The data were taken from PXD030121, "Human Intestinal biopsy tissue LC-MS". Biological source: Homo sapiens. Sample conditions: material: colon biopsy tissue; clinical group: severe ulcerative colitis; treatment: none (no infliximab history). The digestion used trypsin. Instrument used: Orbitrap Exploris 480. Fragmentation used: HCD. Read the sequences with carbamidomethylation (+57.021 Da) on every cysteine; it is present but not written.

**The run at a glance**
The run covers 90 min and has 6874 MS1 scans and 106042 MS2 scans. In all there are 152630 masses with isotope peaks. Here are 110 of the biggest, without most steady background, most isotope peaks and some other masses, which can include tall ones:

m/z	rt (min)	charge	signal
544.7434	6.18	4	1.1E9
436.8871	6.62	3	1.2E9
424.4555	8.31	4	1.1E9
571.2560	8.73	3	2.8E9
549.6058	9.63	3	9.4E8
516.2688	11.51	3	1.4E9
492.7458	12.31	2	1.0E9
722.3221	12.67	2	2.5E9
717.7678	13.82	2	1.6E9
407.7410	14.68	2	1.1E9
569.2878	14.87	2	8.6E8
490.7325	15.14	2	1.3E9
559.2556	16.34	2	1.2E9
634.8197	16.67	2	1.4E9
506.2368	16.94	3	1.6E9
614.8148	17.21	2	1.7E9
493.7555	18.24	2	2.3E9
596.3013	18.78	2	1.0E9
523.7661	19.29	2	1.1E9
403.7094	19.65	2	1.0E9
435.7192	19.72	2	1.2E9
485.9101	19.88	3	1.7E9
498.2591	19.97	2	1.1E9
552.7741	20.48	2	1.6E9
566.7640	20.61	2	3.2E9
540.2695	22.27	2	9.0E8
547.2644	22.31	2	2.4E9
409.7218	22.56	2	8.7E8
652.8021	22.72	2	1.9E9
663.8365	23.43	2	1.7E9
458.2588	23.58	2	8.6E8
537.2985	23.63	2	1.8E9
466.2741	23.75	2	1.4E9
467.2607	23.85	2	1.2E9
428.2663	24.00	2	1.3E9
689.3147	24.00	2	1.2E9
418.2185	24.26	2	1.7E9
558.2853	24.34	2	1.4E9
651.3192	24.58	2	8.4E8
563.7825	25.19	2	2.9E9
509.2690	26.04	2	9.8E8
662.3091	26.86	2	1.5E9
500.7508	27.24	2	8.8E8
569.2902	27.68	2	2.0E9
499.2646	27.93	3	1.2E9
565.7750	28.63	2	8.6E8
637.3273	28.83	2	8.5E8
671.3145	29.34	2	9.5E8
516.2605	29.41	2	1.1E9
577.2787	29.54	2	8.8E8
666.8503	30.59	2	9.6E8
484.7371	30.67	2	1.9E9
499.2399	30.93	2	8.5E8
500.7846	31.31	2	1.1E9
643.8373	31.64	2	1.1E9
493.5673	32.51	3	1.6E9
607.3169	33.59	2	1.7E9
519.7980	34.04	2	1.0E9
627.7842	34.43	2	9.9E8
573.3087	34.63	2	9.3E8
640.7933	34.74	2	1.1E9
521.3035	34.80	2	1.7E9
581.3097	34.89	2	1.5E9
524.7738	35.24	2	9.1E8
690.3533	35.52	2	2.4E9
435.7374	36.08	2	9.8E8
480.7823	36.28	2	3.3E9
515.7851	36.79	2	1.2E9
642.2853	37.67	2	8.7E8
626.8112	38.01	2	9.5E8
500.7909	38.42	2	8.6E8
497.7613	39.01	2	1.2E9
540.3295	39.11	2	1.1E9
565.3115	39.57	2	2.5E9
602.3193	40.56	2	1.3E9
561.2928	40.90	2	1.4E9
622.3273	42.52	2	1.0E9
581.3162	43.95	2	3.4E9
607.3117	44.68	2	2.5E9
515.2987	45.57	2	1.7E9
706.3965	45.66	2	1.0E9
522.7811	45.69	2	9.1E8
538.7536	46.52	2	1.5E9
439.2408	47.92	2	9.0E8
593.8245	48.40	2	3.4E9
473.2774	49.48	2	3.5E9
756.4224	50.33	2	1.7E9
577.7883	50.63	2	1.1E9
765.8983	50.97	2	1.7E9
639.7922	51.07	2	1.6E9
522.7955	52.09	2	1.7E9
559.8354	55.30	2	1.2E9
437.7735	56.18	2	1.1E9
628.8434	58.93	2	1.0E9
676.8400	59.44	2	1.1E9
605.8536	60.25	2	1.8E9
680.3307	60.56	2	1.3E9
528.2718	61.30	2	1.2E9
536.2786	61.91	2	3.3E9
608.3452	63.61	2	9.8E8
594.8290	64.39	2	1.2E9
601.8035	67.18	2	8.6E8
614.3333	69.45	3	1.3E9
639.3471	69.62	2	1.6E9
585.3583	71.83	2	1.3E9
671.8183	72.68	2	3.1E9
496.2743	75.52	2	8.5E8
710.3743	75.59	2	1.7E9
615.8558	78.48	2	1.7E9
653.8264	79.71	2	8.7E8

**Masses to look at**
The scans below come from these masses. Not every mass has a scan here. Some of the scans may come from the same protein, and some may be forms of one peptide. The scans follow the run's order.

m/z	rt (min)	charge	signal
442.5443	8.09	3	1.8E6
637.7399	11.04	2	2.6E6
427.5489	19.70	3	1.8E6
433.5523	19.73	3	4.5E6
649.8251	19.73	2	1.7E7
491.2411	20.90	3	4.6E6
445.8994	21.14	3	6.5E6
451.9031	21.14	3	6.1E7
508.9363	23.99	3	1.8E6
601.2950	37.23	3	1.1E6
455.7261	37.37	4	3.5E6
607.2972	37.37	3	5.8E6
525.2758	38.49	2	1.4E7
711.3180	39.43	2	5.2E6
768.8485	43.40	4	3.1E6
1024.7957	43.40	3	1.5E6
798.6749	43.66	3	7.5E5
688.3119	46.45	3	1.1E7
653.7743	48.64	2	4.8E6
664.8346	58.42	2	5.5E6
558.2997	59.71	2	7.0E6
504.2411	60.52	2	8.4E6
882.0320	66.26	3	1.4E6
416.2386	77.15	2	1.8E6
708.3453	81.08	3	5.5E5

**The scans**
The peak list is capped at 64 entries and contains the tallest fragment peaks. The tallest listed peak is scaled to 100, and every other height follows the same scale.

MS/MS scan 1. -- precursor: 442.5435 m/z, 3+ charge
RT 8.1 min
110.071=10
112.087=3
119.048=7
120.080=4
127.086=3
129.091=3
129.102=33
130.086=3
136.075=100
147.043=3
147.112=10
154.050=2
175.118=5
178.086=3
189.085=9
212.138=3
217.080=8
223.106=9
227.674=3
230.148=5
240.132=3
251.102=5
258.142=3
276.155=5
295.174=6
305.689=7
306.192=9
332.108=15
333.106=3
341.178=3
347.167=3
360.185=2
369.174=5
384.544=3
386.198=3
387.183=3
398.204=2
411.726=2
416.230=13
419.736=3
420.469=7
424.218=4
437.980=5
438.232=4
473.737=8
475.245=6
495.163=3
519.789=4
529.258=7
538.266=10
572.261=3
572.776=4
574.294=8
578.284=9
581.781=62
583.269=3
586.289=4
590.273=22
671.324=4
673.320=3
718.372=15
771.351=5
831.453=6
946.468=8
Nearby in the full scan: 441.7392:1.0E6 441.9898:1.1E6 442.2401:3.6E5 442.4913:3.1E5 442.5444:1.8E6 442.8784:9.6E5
Sequence: YSEDLKDAQEK
Reliability: 99%
Peaks accounted for:
y1	147.112
y2	276.155
y4	475.245
y5	590.273
y6	718.372
y7	831.453
y7++	416.230
y8	946.468
y8++	473.737
y9++	538.266
y10++	581.781
b2	251.102
b4	495.163
y1-H2O	129.102
y1-NH3	130.086
y2-H2O	258.142
y3-H2O	386.198
y3-NH3	387.183
y5-H2O	572.261
y9-H2O++	529.258
y10-H2O++	572.776
a2	223.106
int. SE-CO	189.085
int. SE	217.080
int. SED	332.108
imm Y	136.075

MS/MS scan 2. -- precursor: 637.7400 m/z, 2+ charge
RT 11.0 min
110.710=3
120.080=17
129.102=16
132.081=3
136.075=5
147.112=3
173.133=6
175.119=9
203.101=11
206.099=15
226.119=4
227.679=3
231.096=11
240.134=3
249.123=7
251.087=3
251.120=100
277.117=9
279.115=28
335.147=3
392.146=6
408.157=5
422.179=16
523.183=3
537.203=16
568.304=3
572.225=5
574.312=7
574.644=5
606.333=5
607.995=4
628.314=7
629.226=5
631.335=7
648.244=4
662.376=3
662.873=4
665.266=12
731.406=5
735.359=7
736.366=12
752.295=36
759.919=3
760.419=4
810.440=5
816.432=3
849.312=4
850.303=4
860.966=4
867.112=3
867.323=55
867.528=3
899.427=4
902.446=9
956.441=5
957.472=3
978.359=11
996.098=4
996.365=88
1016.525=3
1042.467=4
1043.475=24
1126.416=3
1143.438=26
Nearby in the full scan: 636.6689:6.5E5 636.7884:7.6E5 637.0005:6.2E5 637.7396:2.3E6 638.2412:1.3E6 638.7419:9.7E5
Sequence: MFEDSQDSCR
Reliability: 99%
Peaks accounted for:
y1	175.119
y2	335.147
y3	422.179
y4	537.203
y5	665.266
y6	752.295
y7	867.323
y8	996.365
y9	1143.438
y9++	572.225
b2	279.115
b3	408.157
b4	523.183
y5-NH3	648.244
y7-H2O	849.312
y7-NH3	850.303
y8-H2O	978.359
y9-NH3	1126.416
a2	251.120
precursor-NH3++	629.226
int. FE-CO	249.123
int. FE	277.117
int. FED	392.146
imm F	120.080

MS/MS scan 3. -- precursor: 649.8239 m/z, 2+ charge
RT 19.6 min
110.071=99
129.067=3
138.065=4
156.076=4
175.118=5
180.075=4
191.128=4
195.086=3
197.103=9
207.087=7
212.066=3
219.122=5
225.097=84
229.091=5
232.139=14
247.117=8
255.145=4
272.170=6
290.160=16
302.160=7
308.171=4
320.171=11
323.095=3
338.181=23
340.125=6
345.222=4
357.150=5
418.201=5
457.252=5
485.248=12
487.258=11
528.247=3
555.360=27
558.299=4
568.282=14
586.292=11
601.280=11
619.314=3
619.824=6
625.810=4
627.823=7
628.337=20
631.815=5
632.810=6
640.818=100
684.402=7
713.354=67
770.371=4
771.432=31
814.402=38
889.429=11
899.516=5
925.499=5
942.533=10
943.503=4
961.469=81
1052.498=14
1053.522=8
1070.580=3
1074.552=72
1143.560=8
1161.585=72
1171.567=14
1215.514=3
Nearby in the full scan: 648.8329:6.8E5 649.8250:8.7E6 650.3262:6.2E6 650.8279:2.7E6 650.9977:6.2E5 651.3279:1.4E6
Sequence: HSIFTPETNPR
Reliability: 99%
Peaks accounted for:
y1	175.118
y2	272.170
y4	487.258
y6	713.354
y7	814.402
y8	961.469
y9	1074.552
y10	1161.585
b2	225.097
b3	338.181
b4	485.248
b5	586.292
y2-NH3	255.145
b2-H2O	207.087
b3-H2O	320.171
b5-H2O	568.282
a2	197.103
a4	457.252
a5	558.299
precursor-H2O++	640.818
imm H	110.071

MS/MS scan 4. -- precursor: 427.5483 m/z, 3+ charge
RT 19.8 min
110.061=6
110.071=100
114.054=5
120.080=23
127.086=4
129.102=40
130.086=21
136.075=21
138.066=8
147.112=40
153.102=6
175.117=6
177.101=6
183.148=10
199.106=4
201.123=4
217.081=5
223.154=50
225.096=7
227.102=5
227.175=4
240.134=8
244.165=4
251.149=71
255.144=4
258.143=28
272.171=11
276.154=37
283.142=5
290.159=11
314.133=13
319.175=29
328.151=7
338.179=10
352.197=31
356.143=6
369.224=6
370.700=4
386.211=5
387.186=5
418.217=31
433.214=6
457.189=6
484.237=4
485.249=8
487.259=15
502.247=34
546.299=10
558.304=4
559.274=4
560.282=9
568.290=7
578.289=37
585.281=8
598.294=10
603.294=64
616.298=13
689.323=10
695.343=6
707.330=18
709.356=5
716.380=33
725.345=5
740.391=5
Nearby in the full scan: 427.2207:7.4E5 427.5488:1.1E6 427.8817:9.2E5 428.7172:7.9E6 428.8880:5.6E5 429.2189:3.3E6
Relative to scan 3, this peptide measures about 18.01 Da lighter. Recurring here: that scan's b2, b3, b4, y1, y2 and y4. Shifted by that mass: that scan's b5 to 568.290.
Sequence: HSIFT(-h2o)PETNPR
Reliability: 60%
Not ruled out: HSIFTPE(-h2o)TNPR (5%); something else (35%)
Positional isomers that this scan does not fully resolve.
Fragments explained for the leading candidate:
y1	175.117
y2	272.171
y3	386.211
y4	487.259
y5	616.298
b2	225.096
b3	338.179
b4	485.249
b5	568.290
y2-NH3	255.144
y5-H2O	598.294
y6-H2O	695.343
int. PET	328.151
imm H	110.071
imm F	120.080

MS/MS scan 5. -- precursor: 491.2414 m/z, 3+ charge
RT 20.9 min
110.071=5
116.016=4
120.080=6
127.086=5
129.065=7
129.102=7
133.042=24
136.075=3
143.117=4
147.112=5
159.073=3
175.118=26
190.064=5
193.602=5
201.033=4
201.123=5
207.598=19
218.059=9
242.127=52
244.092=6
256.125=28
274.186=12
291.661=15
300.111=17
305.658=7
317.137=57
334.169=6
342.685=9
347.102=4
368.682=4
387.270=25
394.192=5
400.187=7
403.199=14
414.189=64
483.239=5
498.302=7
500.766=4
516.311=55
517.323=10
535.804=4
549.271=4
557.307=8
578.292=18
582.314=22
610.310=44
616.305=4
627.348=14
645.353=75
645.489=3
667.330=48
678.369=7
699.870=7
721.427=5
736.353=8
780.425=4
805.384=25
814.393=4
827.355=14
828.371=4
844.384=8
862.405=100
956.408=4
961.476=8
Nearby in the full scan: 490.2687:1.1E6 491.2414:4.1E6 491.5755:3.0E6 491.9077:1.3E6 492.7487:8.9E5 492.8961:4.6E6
Sequence: CRPPVGCEELVR
Reliability: 99%
Peaks accounted for:
y1	175.118
y2	274.186
y3	387.270
y4	516.311
y5	645.353
y6	805.384
y6++	403.199
y7	862.405
y8	961.476
y10++	578.292
b2	317.137
b2++	159.073
b3	414.189
b3++	207.598
b4++	256.125
b5	610.310
b5++	305.658
b6	667.330
b6++	334.169
b7	827.355
b8	956.408
y4-H2O	498.302
y5-H2O	627.348
y6-H2O++	394.192
b2-NH3	300.111
a1	133.042
a5	582.314
precursor++	736.353
int. GC-CO	190.064
int. GC	218.059
int. GCE	347.102

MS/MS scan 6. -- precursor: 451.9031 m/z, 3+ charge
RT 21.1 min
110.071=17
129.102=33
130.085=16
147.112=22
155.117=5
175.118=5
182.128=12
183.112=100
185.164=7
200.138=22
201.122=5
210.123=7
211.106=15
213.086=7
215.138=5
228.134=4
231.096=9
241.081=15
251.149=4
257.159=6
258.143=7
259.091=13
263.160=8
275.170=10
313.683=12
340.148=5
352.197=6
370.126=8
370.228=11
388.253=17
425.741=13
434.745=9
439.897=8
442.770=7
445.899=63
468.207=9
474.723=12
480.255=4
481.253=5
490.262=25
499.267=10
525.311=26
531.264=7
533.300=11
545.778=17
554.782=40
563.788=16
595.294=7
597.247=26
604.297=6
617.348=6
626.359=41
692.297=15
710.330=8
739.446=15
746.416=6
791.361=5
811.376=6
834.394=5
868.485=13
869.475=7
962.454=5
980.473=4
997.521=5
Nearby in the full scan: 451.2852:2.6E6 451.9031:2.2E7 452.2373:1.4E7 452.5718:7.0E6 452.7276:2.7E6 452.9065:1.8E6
Sequence: QVEEELTHLQK
Reliability: 99%
Peaks accounted for:
y1	147.112
y2	275.170
y3	388.253
y4	525.311
y4++	263.160
y5	626.359
y5++	313.683
y6	739.446
y6++	370.228
y7	868.485
y7++	434.745
y8	997.521
y8++	499.267
y9++	563.788
b2	228.134
b10++	604.297
y1-H2O	129.102
y1-NH3	130.085
y2-H2O	257.159
y2-NH3	258.143
y7-H2O++	425.741
y8-H2O++	490.262
y9-H2O++	554.782
b2-H2O	210.123
b2-NH3	211.106
b3-NH3	340.148
b4-H2O	468.207
b5-H2O	597.247
b6-H2O	710.330
b7-H2O	811.376
b8-H2O++	474.723
b9-H2O++	531.264
b10-H2O++	595.294
a2	200.138
precursor-H2O+++	445.899
int. LT	215.138
int. EE-CO	231.096
int. EE-H2O	241.081
int. HL	251.149
int. EE	259.091
int. LTH	352.197
int. THLQ	480.255
imm H	110.071

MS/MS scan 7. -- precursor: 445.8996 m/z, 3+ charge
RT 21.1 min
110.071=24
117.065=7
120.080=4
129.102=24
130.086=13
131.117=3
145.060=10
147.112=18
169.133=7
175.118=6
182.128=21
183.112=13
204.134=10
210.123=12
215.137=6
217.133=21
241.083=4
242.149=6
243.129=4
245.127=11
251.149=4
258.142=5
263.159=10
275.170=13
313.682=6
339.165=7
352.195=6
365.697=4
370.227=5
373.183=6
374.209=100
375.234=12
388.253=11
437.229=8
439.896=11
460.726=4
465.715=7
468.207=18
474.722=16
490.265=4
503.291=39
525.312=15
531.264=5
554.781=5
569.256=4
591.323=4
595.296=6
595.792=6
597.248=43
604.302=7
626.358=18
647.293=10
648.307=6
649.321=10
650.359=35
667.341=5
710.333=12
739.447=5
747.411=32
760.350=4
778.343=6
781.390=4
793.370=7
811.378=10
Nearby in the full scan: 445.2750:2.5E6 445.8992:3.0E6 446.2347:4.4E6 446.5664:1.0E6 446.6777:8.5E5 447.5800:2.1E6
Compared with scan 6, the neutral mass is about 18.01 Da lighter. The peaks in common include scan 6's y2, y3, y4, y4++, y5, y5++, y6 and y6++. Moved by the same mass, divided by the ion's charge: scan 6's b10++ to 595.296, y8++ to 490.265, y9++ to 554.781.
Sequence: QVEEE(-h2o)LTHLQK
Reliability: 55%
Not ruled out: QVEE(-h2o)ELTHLQK (25%); QVE(-h2o)EELTHLQK (5%)
Positional isomers that this scan does not fully resolve.
Fragments explained for the leading candidate:
y1	147.112
y2	275.170
y3	388.253
y4	525.312
y4++	263.159
y5	626.358
y5++	313.682
y6	739.447
y6++	370.227
y8++	490.265
y9++	554.781
b5	597.248
b6	710.333
b7	811.378
b8++	474.722
b9++	531.264
b10++	595.296
y1-H2O	129.102
y1-NH3	130.086
y2-NH3	258.142
b2-H2O	210.123
b3-H2O	339.165
b4-H2O	468.207
b7-H2O	793.370
b8-H2O++	465.715
a5	569.256
precursor-H2O+++	439.896
int. LTH	352.195
imm H	110.071
b10++ isotope	595.792

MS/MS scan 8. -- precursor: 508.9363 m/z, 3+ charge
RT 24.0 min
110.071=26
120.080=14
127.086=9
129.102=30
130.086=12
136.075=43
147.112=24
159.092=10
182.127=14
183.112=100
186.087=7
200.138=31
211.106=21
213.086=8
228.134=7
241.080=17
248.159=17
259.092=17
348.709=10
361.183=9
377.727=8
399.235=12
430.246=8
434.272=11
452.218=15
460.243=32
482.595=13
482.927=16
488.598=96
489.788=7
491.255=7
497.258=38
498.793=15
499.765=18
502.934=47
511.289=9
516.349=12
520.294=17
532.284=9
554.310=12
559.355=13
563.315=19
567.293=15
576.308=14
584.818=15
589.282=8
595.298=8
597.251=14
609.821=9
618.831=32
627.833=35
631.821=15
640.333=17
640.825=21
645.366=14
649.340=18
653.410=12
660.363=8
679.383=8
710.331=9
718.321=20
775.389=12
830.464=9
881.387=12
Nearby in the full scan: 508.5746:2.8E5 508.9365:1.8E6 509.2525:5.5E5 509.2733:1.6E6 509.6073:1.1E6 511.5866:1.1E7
Relative to scan 6, this peptide measures about 171.10 Da heavier. The peaks in common include scan 6's b2 and y1. Moved by the same mass, divided by the ion's charge: that scan's y3 to 559.355 (y4 here), y4++ to 348.709 (y5++ here), y5++ to 399.235 (y6++ here), y7++ to 520.294 (y8++ here), y8++ to 584.818 (y9++ here).
Sequence: QVEEELTHLQK(carb)K
Reliability: 85%
Not ruled out: something else (15%)
Peaks accounted for:
y1	147.112
y4	559.355
y5++	348.709
y6++	399.235
y8++	520.294
y9++	584.818
y10++	649.340
b2	228.134
y1-H2O	129.102
y1-NH3	130.086
y5-NH3	679.383
y8-H2O++	511.289
y9-NH3++	576.308
y10-H2O++	640.333
y10-NH3++	640.825
b2-NH3	211.106
b5-H2O	597.251
b6-H2O	710.331
b10-H2O++	595.298
a2	200.138
precursor-H2O+++	502.934
imm H	110.071

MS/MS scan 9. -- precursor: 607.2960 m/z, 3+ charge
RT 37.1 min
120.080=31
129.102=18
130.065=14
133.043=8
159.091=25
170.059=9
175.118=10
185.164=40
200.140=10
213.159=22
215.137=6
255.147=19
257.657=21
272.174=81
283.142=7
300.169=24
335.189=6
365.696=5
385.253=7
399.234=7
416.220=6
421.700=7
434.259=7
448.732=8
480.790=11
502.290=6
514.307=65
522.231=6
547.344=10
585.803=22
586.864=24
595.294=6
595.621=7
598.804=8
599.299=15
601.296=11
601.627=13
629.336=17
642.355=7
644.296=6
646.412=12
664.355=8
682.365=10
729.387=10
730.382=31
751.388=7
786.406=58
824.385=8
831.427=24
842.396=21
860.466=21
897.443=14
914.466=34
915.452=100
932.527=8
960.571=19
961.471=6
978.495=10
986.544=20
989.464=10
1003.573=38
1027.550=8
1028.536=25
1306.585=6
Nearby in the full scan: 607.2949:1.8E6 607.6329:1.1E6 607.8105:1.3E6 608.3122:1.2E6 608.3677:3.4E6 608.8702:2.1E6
Sequence: ELRPWCFTTDPNKR
Reliability: 90%
Peaks accounted for:
y1	175.118
y4	514.307
y4++	257.657
y5	629.336
y6	730.382
y6++	365.696
y7	831.427
y7++	416.220
y8	978.495
b3	399.234
b5	682.365
b6	842.396
b6++	421.700
b7	989.464
b10	1306.585
y8-NH3	961.471
b5-H2O	664.355
b6-H2O	824.385
a2	215.137
precursor-H2O+++	601.296
precursor-NH3+++	601.627
imm F	120.080
imm C(cam)	133.043
imm W	159.091
Further peaks fit a co-eluting peptide: WLQGSQELPR/2 at m/z 607.32, with b2 300.169, y3 385.253, y5 642.355, y6 729.387, y7 786.406, y8 914.466, y9 1027.550

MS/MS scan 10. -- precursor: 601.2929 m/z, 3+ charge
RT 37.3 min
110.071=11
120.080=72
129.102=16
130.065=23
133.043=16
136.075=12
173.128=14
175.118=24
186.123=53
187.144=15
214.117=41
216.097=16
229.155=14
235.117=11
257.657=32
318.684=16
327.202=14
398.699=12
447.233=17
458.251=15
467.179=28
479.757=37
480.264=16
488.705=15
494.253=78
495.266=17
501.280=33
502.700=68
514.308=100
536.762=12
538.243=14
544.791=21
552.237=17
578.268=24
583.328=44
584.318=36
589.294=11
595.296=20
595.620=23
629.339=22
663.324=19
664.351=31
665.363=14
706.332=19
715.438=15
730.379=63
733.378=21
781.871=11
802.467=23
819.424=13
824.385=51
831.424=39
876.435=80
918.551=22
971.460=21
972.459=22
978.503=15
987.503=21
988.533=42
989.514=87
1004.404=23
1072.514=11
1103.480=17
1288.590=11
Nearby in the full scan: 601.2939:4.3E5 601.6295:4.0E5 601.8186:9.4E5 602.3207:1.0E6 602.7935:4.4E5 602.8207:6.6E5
Sequence: (pyro)-ELRPWCFTTDPNKR
Reliability: 35%
Not ruled out: something else (65%)
Peaks accounted for:
y1	175.118
y4	514.308
y4++	257.657
y5	629.339
y6	730.379
y7	831.424
y8	978.503
b5	664.351
b6	824.385
b7	971.460
b8	1072.514
b8++	536.762
b10	1288.590
b9-H2O++	578.268
precursor-H2O+++	595.296
precursor-NH3+++	595.620
imm F	120.080
imm C(cam)	133.043
b7 isotope	972.459

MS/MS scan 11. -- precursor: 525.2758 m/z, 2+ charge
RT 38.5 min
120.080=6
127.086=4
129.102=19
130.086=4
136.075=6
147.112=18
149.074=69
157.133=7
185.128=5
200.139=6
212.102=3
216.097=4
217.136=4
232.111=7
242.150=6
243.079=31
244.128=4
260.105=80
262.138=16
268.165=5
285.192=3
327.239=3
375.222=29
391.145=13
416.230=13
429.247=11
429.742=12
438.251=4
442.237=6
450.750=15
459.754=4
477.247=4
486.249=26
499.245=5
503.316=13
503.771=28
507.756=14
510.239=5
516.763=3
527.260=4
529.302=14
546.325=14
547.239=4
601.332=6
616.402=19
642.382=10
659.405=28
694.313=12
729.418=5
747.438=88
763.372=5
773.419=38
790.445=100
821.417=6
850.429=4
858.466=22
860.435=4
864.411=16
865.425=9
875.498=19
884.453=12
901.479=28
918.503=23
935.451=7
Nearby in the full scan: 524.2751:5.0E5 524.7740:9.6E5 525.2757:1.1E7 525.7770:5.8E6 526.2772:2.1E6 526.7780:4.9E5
Sequence: MQMLK(carb)LDK
Reliability: 90%
Peaks accounted for:
y1	147.112
y2	262.138
y3	375.222
y4	546.325
y5	659.405
y6	790.445
y7	918.503
y7++	459.754
b2	260.105
b3	391.145
y1-H2O	129.102
y1-NH3	130.086
y2-H2O	244.128
y5-NH3	642.382
y6-NH3	773.419
y7-NH3	901.479
y7-H2O++	450.750
b2-NH3	243.079
a2	232.111
precursor-NH3++	516.763
int. LK(carb)	285.192
int. MLK(carb)	416.230

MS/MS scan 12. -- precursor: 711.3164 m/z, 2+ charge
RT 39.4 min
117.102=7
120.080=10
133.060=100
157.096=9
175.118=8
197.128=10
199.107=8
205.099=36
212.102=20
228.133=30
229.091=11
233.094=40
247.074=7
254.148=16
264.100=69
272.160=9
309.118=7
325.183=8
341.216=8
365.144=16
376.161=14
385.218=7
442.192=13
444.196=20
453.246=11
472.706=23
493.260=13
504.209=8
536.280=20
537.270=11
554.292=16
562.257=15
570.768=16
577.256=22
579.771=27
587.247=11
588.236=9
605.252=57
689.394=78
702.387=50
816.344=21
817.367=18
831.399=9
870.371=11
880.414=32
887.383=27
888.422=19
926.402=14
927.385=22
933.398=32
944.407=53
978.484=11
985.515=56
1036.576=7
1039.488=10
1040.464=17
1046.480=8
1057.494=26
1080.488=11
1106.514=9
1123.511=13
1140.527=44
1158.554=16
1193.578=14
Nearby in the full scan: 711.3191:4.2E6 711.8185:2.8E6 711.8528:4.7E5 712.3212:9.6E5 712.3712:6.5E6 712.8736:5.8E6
Sequence: TPENYPNAGLTMN
Reliability: 98%
Peaks accounted for:
y1	133.060
y2	264.100
y3	365.144
b2	199.107
b4	442.192
b5	605.252
b7	816.344
b8	887.383
b9	944.407
b10	1057.494
y2-NH3	247.074
b5-H2O	587.247
b5-NH3	588.236
b8-NH3	870.371
b9-H2O	926.402
b9-NH3	927.385
b10-H2O	1039.488
b10-NH3	1040.464
b11-H2O	1140.527
a5	577.256
int. TM-CO	205.099
int. PN	212.102
int. TM	233.094
int. GLT-H2O	254.148
int. GLT	272.160
int. PNAGL	453.246
int. PENY	504.209
int. PNAGLT	554.292

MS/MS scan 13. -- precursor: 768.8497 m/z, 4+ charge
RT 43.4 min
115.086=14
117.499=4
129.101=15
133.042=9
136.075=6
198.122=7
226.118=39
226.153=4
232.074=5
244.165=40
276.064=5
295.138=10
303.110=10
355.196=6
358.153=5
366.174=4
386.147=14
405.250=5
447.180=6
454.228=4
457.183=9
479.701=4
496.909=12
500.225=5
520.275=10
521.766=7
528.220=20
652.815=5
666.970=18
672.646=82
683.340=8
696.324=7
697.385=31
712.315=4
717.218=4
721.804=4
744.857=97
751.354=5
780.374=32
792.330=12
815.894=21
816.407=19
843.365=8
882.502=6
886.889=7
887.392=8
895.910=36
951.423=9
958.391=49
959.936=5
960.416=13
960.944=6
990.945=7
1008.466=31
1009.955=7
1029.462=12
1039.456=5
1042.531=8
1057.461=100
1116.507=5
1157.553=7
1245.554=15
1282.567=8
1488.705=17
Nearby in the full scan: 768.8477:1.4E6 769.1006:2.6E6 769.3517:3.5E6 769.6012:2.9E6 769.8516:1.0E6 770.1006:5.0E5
Sequence: KLYDYCDVPQCAAPSFDCGKPQVEPK
Reliability: 99%
Peaks accounted for:
y2	244.165
y6	697.385
y8	882.502
y9	1042.531
y9++	521.766
y10	1157.553
y11++	652.815
y12++	696.324
y13	1488.705
y13++	744.857
y13+++	496.909
y14++	780.374
y15++	815.894
y16++	895.910
y17++	959.936
y18++	1008.466
y18+++	672.646
b3	405.250
b4	520.275
b5	683.340
b6	843.365
b7	958.391
b7++	479.701
b8	1057.461
b10	1282.567
b11++	721.804
y1-H2O	129.101
y2-H2O	226.153
y3-H2O	355.196
y16-NH3++	887.392
y17-NH3++	951.423
b8-H2O	1039.456
a8	1029.462
int. PQ-CO	198.122
int. PQ	226.118
int. CA	232.074
int. CD	276.064
int. CAA	303.110
int. PQC	386.147
int. PQVE	454.228
int. PQCA	457.183
int. PQCAA	528.220
imm C(cam)	133.042
imm Y	136.075

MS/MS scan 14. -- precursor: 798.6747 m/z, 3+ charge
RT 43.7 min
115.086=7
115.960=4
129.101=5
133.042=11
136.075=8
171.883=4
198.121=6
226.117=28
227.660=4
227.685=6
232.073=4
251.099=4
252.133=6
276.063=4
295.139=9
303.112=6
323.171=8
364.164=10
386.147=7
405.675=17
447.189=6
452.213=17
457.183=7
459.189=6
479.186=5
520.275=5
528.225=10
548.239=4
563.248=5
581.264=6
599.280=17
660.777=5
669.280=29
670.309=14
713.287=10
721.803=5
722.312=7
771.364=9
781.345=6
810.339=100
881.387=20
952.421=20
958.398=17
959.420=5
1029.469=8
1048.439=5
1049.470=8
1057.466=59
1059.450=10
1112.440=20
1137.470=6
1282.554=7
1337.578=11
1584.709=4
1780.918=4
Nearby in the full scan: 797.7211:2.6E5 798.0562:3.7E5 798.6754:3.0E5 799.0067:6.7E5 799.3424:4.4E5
Against scan 13, the neutral mass is about 678.37 Da lighter. The peaks in common include scan 13's b4, b7, b8, b10 and b11++. Moved by the same mass, divided by the ion's charge: scan 13's y9 to 364.164 (y3 here), y10 to 479.186 (y4 here), y13 to 810.339 (y7 here), y13++ to 405.675 (y7++ here), y18++ to 669.280 (y12++ here).
Sequence: KLYDYCDVPQCAAPSFDCGK
Reliability: 99%
Peaks accounted for:
y3	364.164
y4	479.186
y6	713.287
y7	810.339
y7++	405.675
y8	881.387
y9	952.421
y10	1112.440
y12	1337.578
y12++	669.280
b4	520.275
b7	958.398
b8	1057.466
b10	1282.554
b11++	721.803
b13	1584.709
y1-H2O	129.101
y12-NH3++	660.777
b4-NH3++	252.133
b9-NH3	1137.470
a8	1029.469
int. PQ-CO	198.121
int. PQ	226.117
int. CA	232.073
int. CD	276.063
int. CAA	303.112
int. PQC	386.147
int. PSFD	447.189
int. PQCA	457.183
int. PQCAA	528.225
imm C(cam)	133.042
imm Y	136.075

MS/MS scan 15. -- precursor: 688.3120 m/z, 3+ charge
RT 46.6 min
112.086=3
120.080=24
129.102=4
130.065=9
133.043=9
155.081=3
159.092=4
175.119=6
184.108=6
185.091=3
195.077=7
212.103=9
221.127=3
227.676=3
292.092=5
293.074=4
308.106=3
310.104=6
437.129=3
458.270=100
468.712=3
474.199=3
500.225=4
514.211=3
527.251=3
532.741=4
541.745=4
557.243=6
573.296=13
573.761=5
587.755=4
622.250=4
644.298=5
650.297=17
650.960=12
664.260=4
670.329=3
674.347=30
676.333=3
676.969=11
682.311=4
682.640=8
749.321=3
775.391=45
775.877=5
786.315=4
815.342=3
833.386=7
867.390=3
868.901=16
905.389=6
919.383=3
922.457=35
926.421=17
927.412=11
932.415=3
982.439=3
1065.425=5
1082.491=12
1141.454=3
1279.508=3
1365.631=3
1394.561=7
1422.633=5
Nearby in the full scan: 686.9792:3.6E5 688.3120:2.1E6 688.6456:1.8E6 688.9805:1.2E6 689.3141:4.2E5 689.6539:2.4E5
Sequence: NPDADKGPWCFTTDPSVR
Reliability: 99%
Peaks accounted for:
y1	175.119
y4	458.270
y5	573.296
y6	674.347
y7	775.391
y8	922.457
y9	1082.491
y9++	541.745
y11	1365.631
y12	1422.633
y13++	775.877
y14++	833.386
y15++	868.901
y16++	926.421
y17+++	650.297
b2	212.103
b10	1141.454
y4-NH3++	221.127
y9-H2O++	532.741
b2-NH3	195.077
b3-NH3	310.104
a2	184.108
precursor-H2O+++	682.311
precursor-NH3+++	682.640
int. GP	155.081
int. PS	185.091
int. CF	308.106
imm R-NH3	112.086
imm F	120.080
imm C(cam)	133.043
imm W	159.092

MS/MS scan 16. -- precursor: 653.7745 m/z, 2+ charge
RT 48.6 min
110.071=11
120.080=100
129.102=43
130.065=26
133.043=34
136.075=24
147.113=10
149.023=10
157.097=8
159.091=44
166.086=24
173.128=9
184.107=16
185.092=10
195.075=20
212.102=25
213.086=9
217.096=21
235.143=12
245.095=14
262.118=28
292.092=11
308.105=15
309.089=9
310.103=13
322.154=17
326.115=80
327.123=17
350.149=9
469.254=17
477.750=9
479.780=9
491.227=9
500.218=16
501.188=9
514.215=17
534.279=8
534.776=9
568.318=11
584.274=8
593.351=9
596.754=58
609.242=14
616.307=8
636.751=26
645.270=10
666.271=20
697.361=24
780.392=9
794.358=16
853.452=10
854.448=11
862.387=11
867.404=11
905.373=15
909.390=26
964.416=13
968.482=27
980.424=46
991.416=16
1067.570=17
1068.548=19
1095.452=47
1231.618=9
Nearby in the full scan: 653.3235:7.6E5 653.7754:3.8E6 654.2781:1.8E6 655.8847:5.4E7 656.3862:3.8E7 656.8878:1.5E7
Against scan 15, the neutral mass is about 756.38 Da lighter. Recurring here: scan 15's b2. Shifted by that mass: scan 15's y9 to 326.115 (y2 here), y11 to 609.242 (y4 here).
Sequence: NPDADKGPWCF
Reliability: 99%
Peaks accounted for:
y1	166.086
y2	326.115
y4	609.242
y5	666.271
y6	794.358
y7	909.390
y8	980.424
y9	1095.452
y10++	596.754
b2	212.102
b3	327.123
b9++	491.227
y2-H2O	308.105
b2-NH3	195.075
b3-NH3	310.103
b9-NH3	964.416
a2	184.107
precursor-NH3++	645.270
int. PD-CO	185.092
int. PD	213.086
int. KGPW	469.254
int. GPWC	501.188
imm F	120.080
imm C(cam)	133.043
imm W	159.091

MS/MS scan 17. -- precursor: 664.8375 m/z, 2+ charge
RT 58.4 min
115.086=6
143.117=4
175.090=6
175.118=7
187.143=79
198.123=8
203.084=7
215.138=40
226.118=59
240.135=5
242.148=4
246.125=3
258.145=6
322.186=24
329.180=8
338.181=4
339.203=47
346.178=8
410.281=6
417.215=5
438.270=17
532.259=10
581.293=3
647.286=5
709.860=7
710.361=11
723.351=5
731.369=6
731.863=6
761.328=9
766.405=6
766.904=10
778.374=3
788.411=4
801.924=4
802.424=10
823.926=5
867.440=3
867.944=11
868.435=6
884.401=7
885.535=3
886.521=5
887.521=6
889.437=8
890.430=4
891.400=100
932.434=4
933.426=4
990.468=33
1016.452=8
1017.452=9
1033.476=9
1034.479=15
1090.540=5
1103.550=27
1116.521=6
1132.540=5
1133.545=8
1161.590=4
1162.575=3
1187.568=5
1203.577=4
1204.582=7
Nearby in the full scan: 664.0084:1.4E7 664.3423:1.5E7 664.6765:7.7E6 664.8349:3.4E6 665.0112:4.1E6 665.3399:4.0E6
Sequence: PQIVPEPMDFR
Reliability: 98%
Peaks accounted for:
y1	175.118
y2	322.186
y7	891.400
y8	990.468
y9	1103.550
b2	226.118
b3	339.203
b4	438.270
a2	198.123
int. QI	242.148

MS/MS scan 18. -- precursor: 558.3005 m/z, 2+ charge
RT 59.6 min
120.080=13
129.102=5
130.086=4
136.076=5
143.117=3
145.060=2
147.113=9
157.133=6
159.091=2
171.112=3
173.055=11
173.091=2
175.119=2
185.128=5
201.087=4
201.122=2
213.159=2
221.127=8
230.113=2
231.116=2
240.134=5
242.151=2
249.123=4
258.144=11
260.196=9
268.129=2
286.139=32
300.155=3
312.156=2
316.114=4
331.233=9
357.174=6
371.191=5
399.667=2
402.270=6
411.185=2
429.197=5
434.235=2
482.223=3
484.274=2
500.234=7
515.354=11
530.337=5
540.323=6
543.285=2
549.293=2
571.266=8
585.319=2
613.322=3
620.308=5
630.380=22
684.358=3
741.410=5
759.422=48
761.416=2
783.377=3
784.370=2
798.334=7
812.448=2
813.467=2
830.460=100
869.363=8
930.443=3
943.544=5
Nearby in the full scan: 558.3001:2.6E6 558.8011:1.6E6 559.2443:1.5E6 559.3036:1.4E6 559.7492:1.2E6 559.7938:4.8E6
Sequence: DGLAEDLAALK
Reliability: 99%
Peaks accounted for:
y1	147.113
y2	260.196
y3	331.233
y4	402.270
y5	515.354
y6	630.380
y7	759.422
y8	830.460
y9	943.544
b2	173.055
b3	286.139
b4	357.174
y1-H2O	129.102
y1-NH3	130.086
y7-H2O	741.410
y8-H2O	812.448
b3-H2O	268.129
a2	145.060
a3	258.144
precursor-H2O++	549.293
int. GL-CO	143.117
int. LA-CO	157.133
int. GL	171.112
int. AE-CO	173.091
int. LA	185.128
int. AE	201.087
int. GLA	242.151
int. DLA	300.155
int. AED	316.114
int. GLAE	371.191
int. LAED	429.197

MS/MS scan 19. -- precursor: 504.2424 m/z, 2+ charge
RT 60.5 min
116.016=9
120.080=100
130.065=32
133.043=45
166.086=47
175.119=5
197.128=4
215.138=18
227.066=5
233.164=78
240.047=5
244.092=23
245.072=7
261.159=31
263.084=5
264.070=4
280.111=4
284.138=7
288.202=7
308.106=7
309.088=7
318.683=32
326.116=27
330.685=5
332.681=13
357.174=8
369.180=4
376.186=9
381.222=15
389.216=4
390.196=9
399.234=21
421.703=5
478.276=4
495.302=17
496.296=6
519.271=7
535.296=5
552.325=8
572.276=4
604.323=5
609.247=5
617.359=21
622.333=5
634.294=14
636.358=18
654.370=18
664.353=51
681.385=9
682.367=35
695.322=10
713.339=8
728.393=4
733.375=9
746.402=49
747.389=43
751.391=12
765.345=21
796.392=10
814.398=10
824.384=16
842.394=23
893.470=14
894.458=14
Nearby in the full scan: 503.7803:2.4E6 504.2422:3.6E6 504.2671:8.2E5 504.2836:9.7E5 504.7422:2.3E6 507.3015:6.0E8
Compared with scan 9, this peptide measures about 812.40 Da lighter. The peaks in common include that scan's b3, b5, b6 and b6++.
Sequence: ELRPWCF
Reliability: 98%
Peaks accounted for:
y1	166.086
y2	326.116
y4	609.247
y5	765.345
b3	399.234
b5	682.367
b6	842.394
b6++	421.703
y2-H2O	308.106
b3-H2O	381.222
b4-H2O	478.276
b5-H2O	664.353
b5-H2O++	332.681
b6-H2O	824.384
a2	215.138
a5	654.370
a6	814.398
imm F	120.080
imm C(cam)	133.043

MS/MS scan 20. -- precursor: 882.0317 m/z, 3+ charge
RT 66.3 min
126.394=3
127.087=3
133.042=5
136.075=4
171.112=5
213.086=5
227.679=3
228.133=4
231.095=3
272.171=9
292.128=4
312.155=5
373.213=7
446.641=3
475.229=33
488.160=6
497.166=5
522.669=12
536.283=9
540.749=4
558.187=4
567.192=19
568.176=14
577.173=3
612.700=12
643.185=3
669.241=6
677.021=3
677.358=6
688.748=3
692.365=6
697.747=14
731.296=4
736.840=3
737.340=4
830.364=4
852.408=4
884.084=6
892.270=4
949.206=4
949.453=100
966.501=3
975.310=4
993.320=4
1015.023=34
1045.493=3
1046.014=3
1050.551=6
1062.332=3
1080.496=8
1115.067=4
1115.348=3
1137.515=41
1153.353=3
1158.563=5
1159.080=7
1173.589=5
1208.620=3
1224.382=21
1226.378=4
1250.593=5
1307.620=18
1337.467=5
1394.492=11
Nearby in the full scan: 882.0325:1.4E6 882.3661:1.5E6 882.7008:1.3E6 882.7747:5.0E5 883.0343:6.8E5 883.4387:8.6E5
Sequence: EPGCGCCATCALGLGMPCGVYTPR
Reliability: 95%
Not ruled out: PEGCGCCATCALGLGMPCGVYTPR (5%)
The order of two neighbouring residues is in doubt.
Fragments explained for the leading candidate:
y2	272.171
y3	373.213
y4	536.283
y6	692.365
y7	852.408
y8	949.453
y8++	475.229
y9	1080.496
y9++	540.749
y10	1137.515
y11	1250.593
y12	1307.620
b8	892.270
b9	993.320
b10	1153.353
b11	1224.382
b12	1337.467
b13	1394.492
b6-H2O	643.185
b9-H2O	975.310
int. LG	171.112
int. GLG	228.133
imm C(cam)	133.042
imm Y	136.075

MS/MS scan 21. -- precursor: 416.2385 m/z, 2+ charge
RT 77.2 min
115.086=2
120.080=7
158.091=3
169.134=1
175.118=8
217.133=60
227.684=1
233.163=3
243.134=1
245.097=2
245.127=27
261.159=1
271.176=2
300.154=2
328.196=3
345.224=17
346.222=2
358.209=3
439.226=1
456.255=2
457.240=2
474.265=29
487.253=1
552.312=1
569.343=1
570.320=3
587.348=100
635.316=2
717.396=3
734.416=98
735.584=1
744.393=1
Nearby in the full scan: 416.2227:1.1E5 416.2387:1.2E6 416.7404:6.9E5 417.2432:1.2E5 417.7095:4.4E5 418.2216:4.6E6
Sequence: PFLEGLR
Reliability: 99%
Peaks accounted for:
y1	175.118
y3	345.224
y4	474.265
y5	587.348
y6	734.416
b2	245.127
b3	358.209
b4	487.253
y1-NH3	158.091
y2-NH3	271.176
y3-NH3	328.196
y4-H2O	456.255
y4-NH3	457.240
y5-H2O	569.343
y5-NH3	570.320
y6-NH3	717.396
a2	217.133
int. FL-CO	233.163
int. LE	243.134
int. FL	261.159
int. LEG	300.154
imm F	120.080

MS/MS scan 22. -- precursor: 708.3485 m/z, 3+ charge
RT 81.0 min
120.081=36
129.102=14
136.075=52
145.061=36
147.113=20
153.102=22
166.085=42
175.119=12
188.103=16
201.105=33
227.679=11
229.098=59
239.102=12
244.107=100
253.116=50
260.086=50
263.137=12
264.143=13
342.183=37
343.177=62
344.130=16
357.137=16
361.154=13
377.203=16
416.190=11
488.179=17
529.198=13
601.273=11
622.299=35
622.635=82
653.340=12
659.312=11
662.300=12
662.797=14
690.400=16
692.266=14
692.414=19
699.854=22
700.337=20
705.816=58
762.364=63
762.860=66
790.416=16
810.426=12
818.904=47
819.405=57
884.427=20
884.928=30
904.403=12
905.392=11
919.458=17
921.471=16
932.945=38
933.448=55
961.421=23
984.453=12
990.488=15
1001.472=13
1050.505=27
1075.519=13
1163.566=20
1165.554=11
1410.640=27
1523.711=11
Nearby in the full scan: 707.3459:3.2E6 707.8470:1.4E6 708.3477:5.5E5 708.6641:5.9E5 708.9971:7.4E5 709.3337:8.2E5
Sequence: no confident match

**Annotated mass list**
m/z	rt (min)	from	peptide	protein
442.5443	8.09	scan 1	YSEDLKDAQEK	TPM4
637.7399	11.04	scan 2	MFEDSQDSCR	SP100
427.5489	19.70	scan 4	HSIFT(-h2o)PETNPR (uncertain)	PLG, if the peptide is right
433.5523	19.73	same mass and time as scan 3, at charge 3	HSIFTPETNPR	PLG
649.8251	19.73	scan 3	HSIFTPETNPR	PLG
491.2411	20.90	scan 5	CRPPVGCEELVR	IGFBP4
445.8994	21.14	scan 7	QVEEE(-h2o)LTHLQK (site uncertain)	TPM4
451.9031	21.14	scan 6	QVEEELTHLQK	TPM4
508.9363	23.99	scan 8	QVEEELTHLQK(carb)K	TPM4
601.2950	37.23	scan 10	(pyro)-ELRPWCFTTDPNKR (only a guess)	PLG, if the peptide is right
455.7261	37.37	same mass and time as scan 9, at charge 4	ELRPWCFTTDPNKR	PLG
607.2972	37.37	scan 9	ELRPWCFTTDPNKR	PLG
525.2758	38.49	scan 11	MQMLK(carb)LDK	TPM4 (or a close relative)
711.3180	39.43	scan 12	TPENYPNAGLTMN	PLG
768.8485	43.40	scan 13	KLYDYCDVPQCAAPSFDCGKPQVEPK	PLG
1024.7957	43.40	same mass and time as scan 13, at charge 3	KLYDYCDVPQCAAPSFDCGKPQVEPK	PLG
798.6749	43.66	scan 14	KLYDYCDVPQCAAPSFDCGK	PLG
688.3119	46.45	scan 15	NPDADKGPWCFTTDPSVR	PLG
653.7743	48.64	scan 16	NPDADKGPWCF	PLG
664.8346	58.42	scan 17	PQIVPEPMDFR	SP100
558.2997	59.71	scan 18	DGLAEDLAALK	PRPH
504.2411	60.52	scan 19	ELRPWCF	PLG
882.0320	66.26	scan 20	EPGCGCCATCALGLGMPCGVYTPR	IGFBP4
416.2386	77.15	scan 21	PFLEGLR	SP100 (or a close relative)
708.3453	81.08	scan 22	no label	-

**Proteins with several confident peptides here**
- Scans 1, 6, 7, 8 and 11: 4 peptides of Isoform 2 of Tropomyosin alpha-4 chain (TPM4, P67936-2). These scans cover residues 8-15, 38-49 and 60-70 of its 284 residues. 1 of the peptides could also come from a close relative.
- Scans 2, 17 and 21: 3 peptides of Nuclear autoantigen Sp-100 (SP100, P23497). These scans cover residues 73-79, 88-97 and 376-386 of its 879 residues. 1 of the peptides could also come from a close relative.
- Scans 3, 9, 12, 13, 14, 15, 16 and 19: 8 peptides of Plasminogen (PLG, P00747). These scans cover residues 240-253, 412-424, 428-445, 513-523 and 550-575 of its 810 residues. Scans 4 and 10 may belong here too.
- Scans 5 and 20: 2 peptides of Insulin-like growth factor-binding protein 4 (IGFBP4, P22692). These scans cover residues 38-73 of its 258 residues.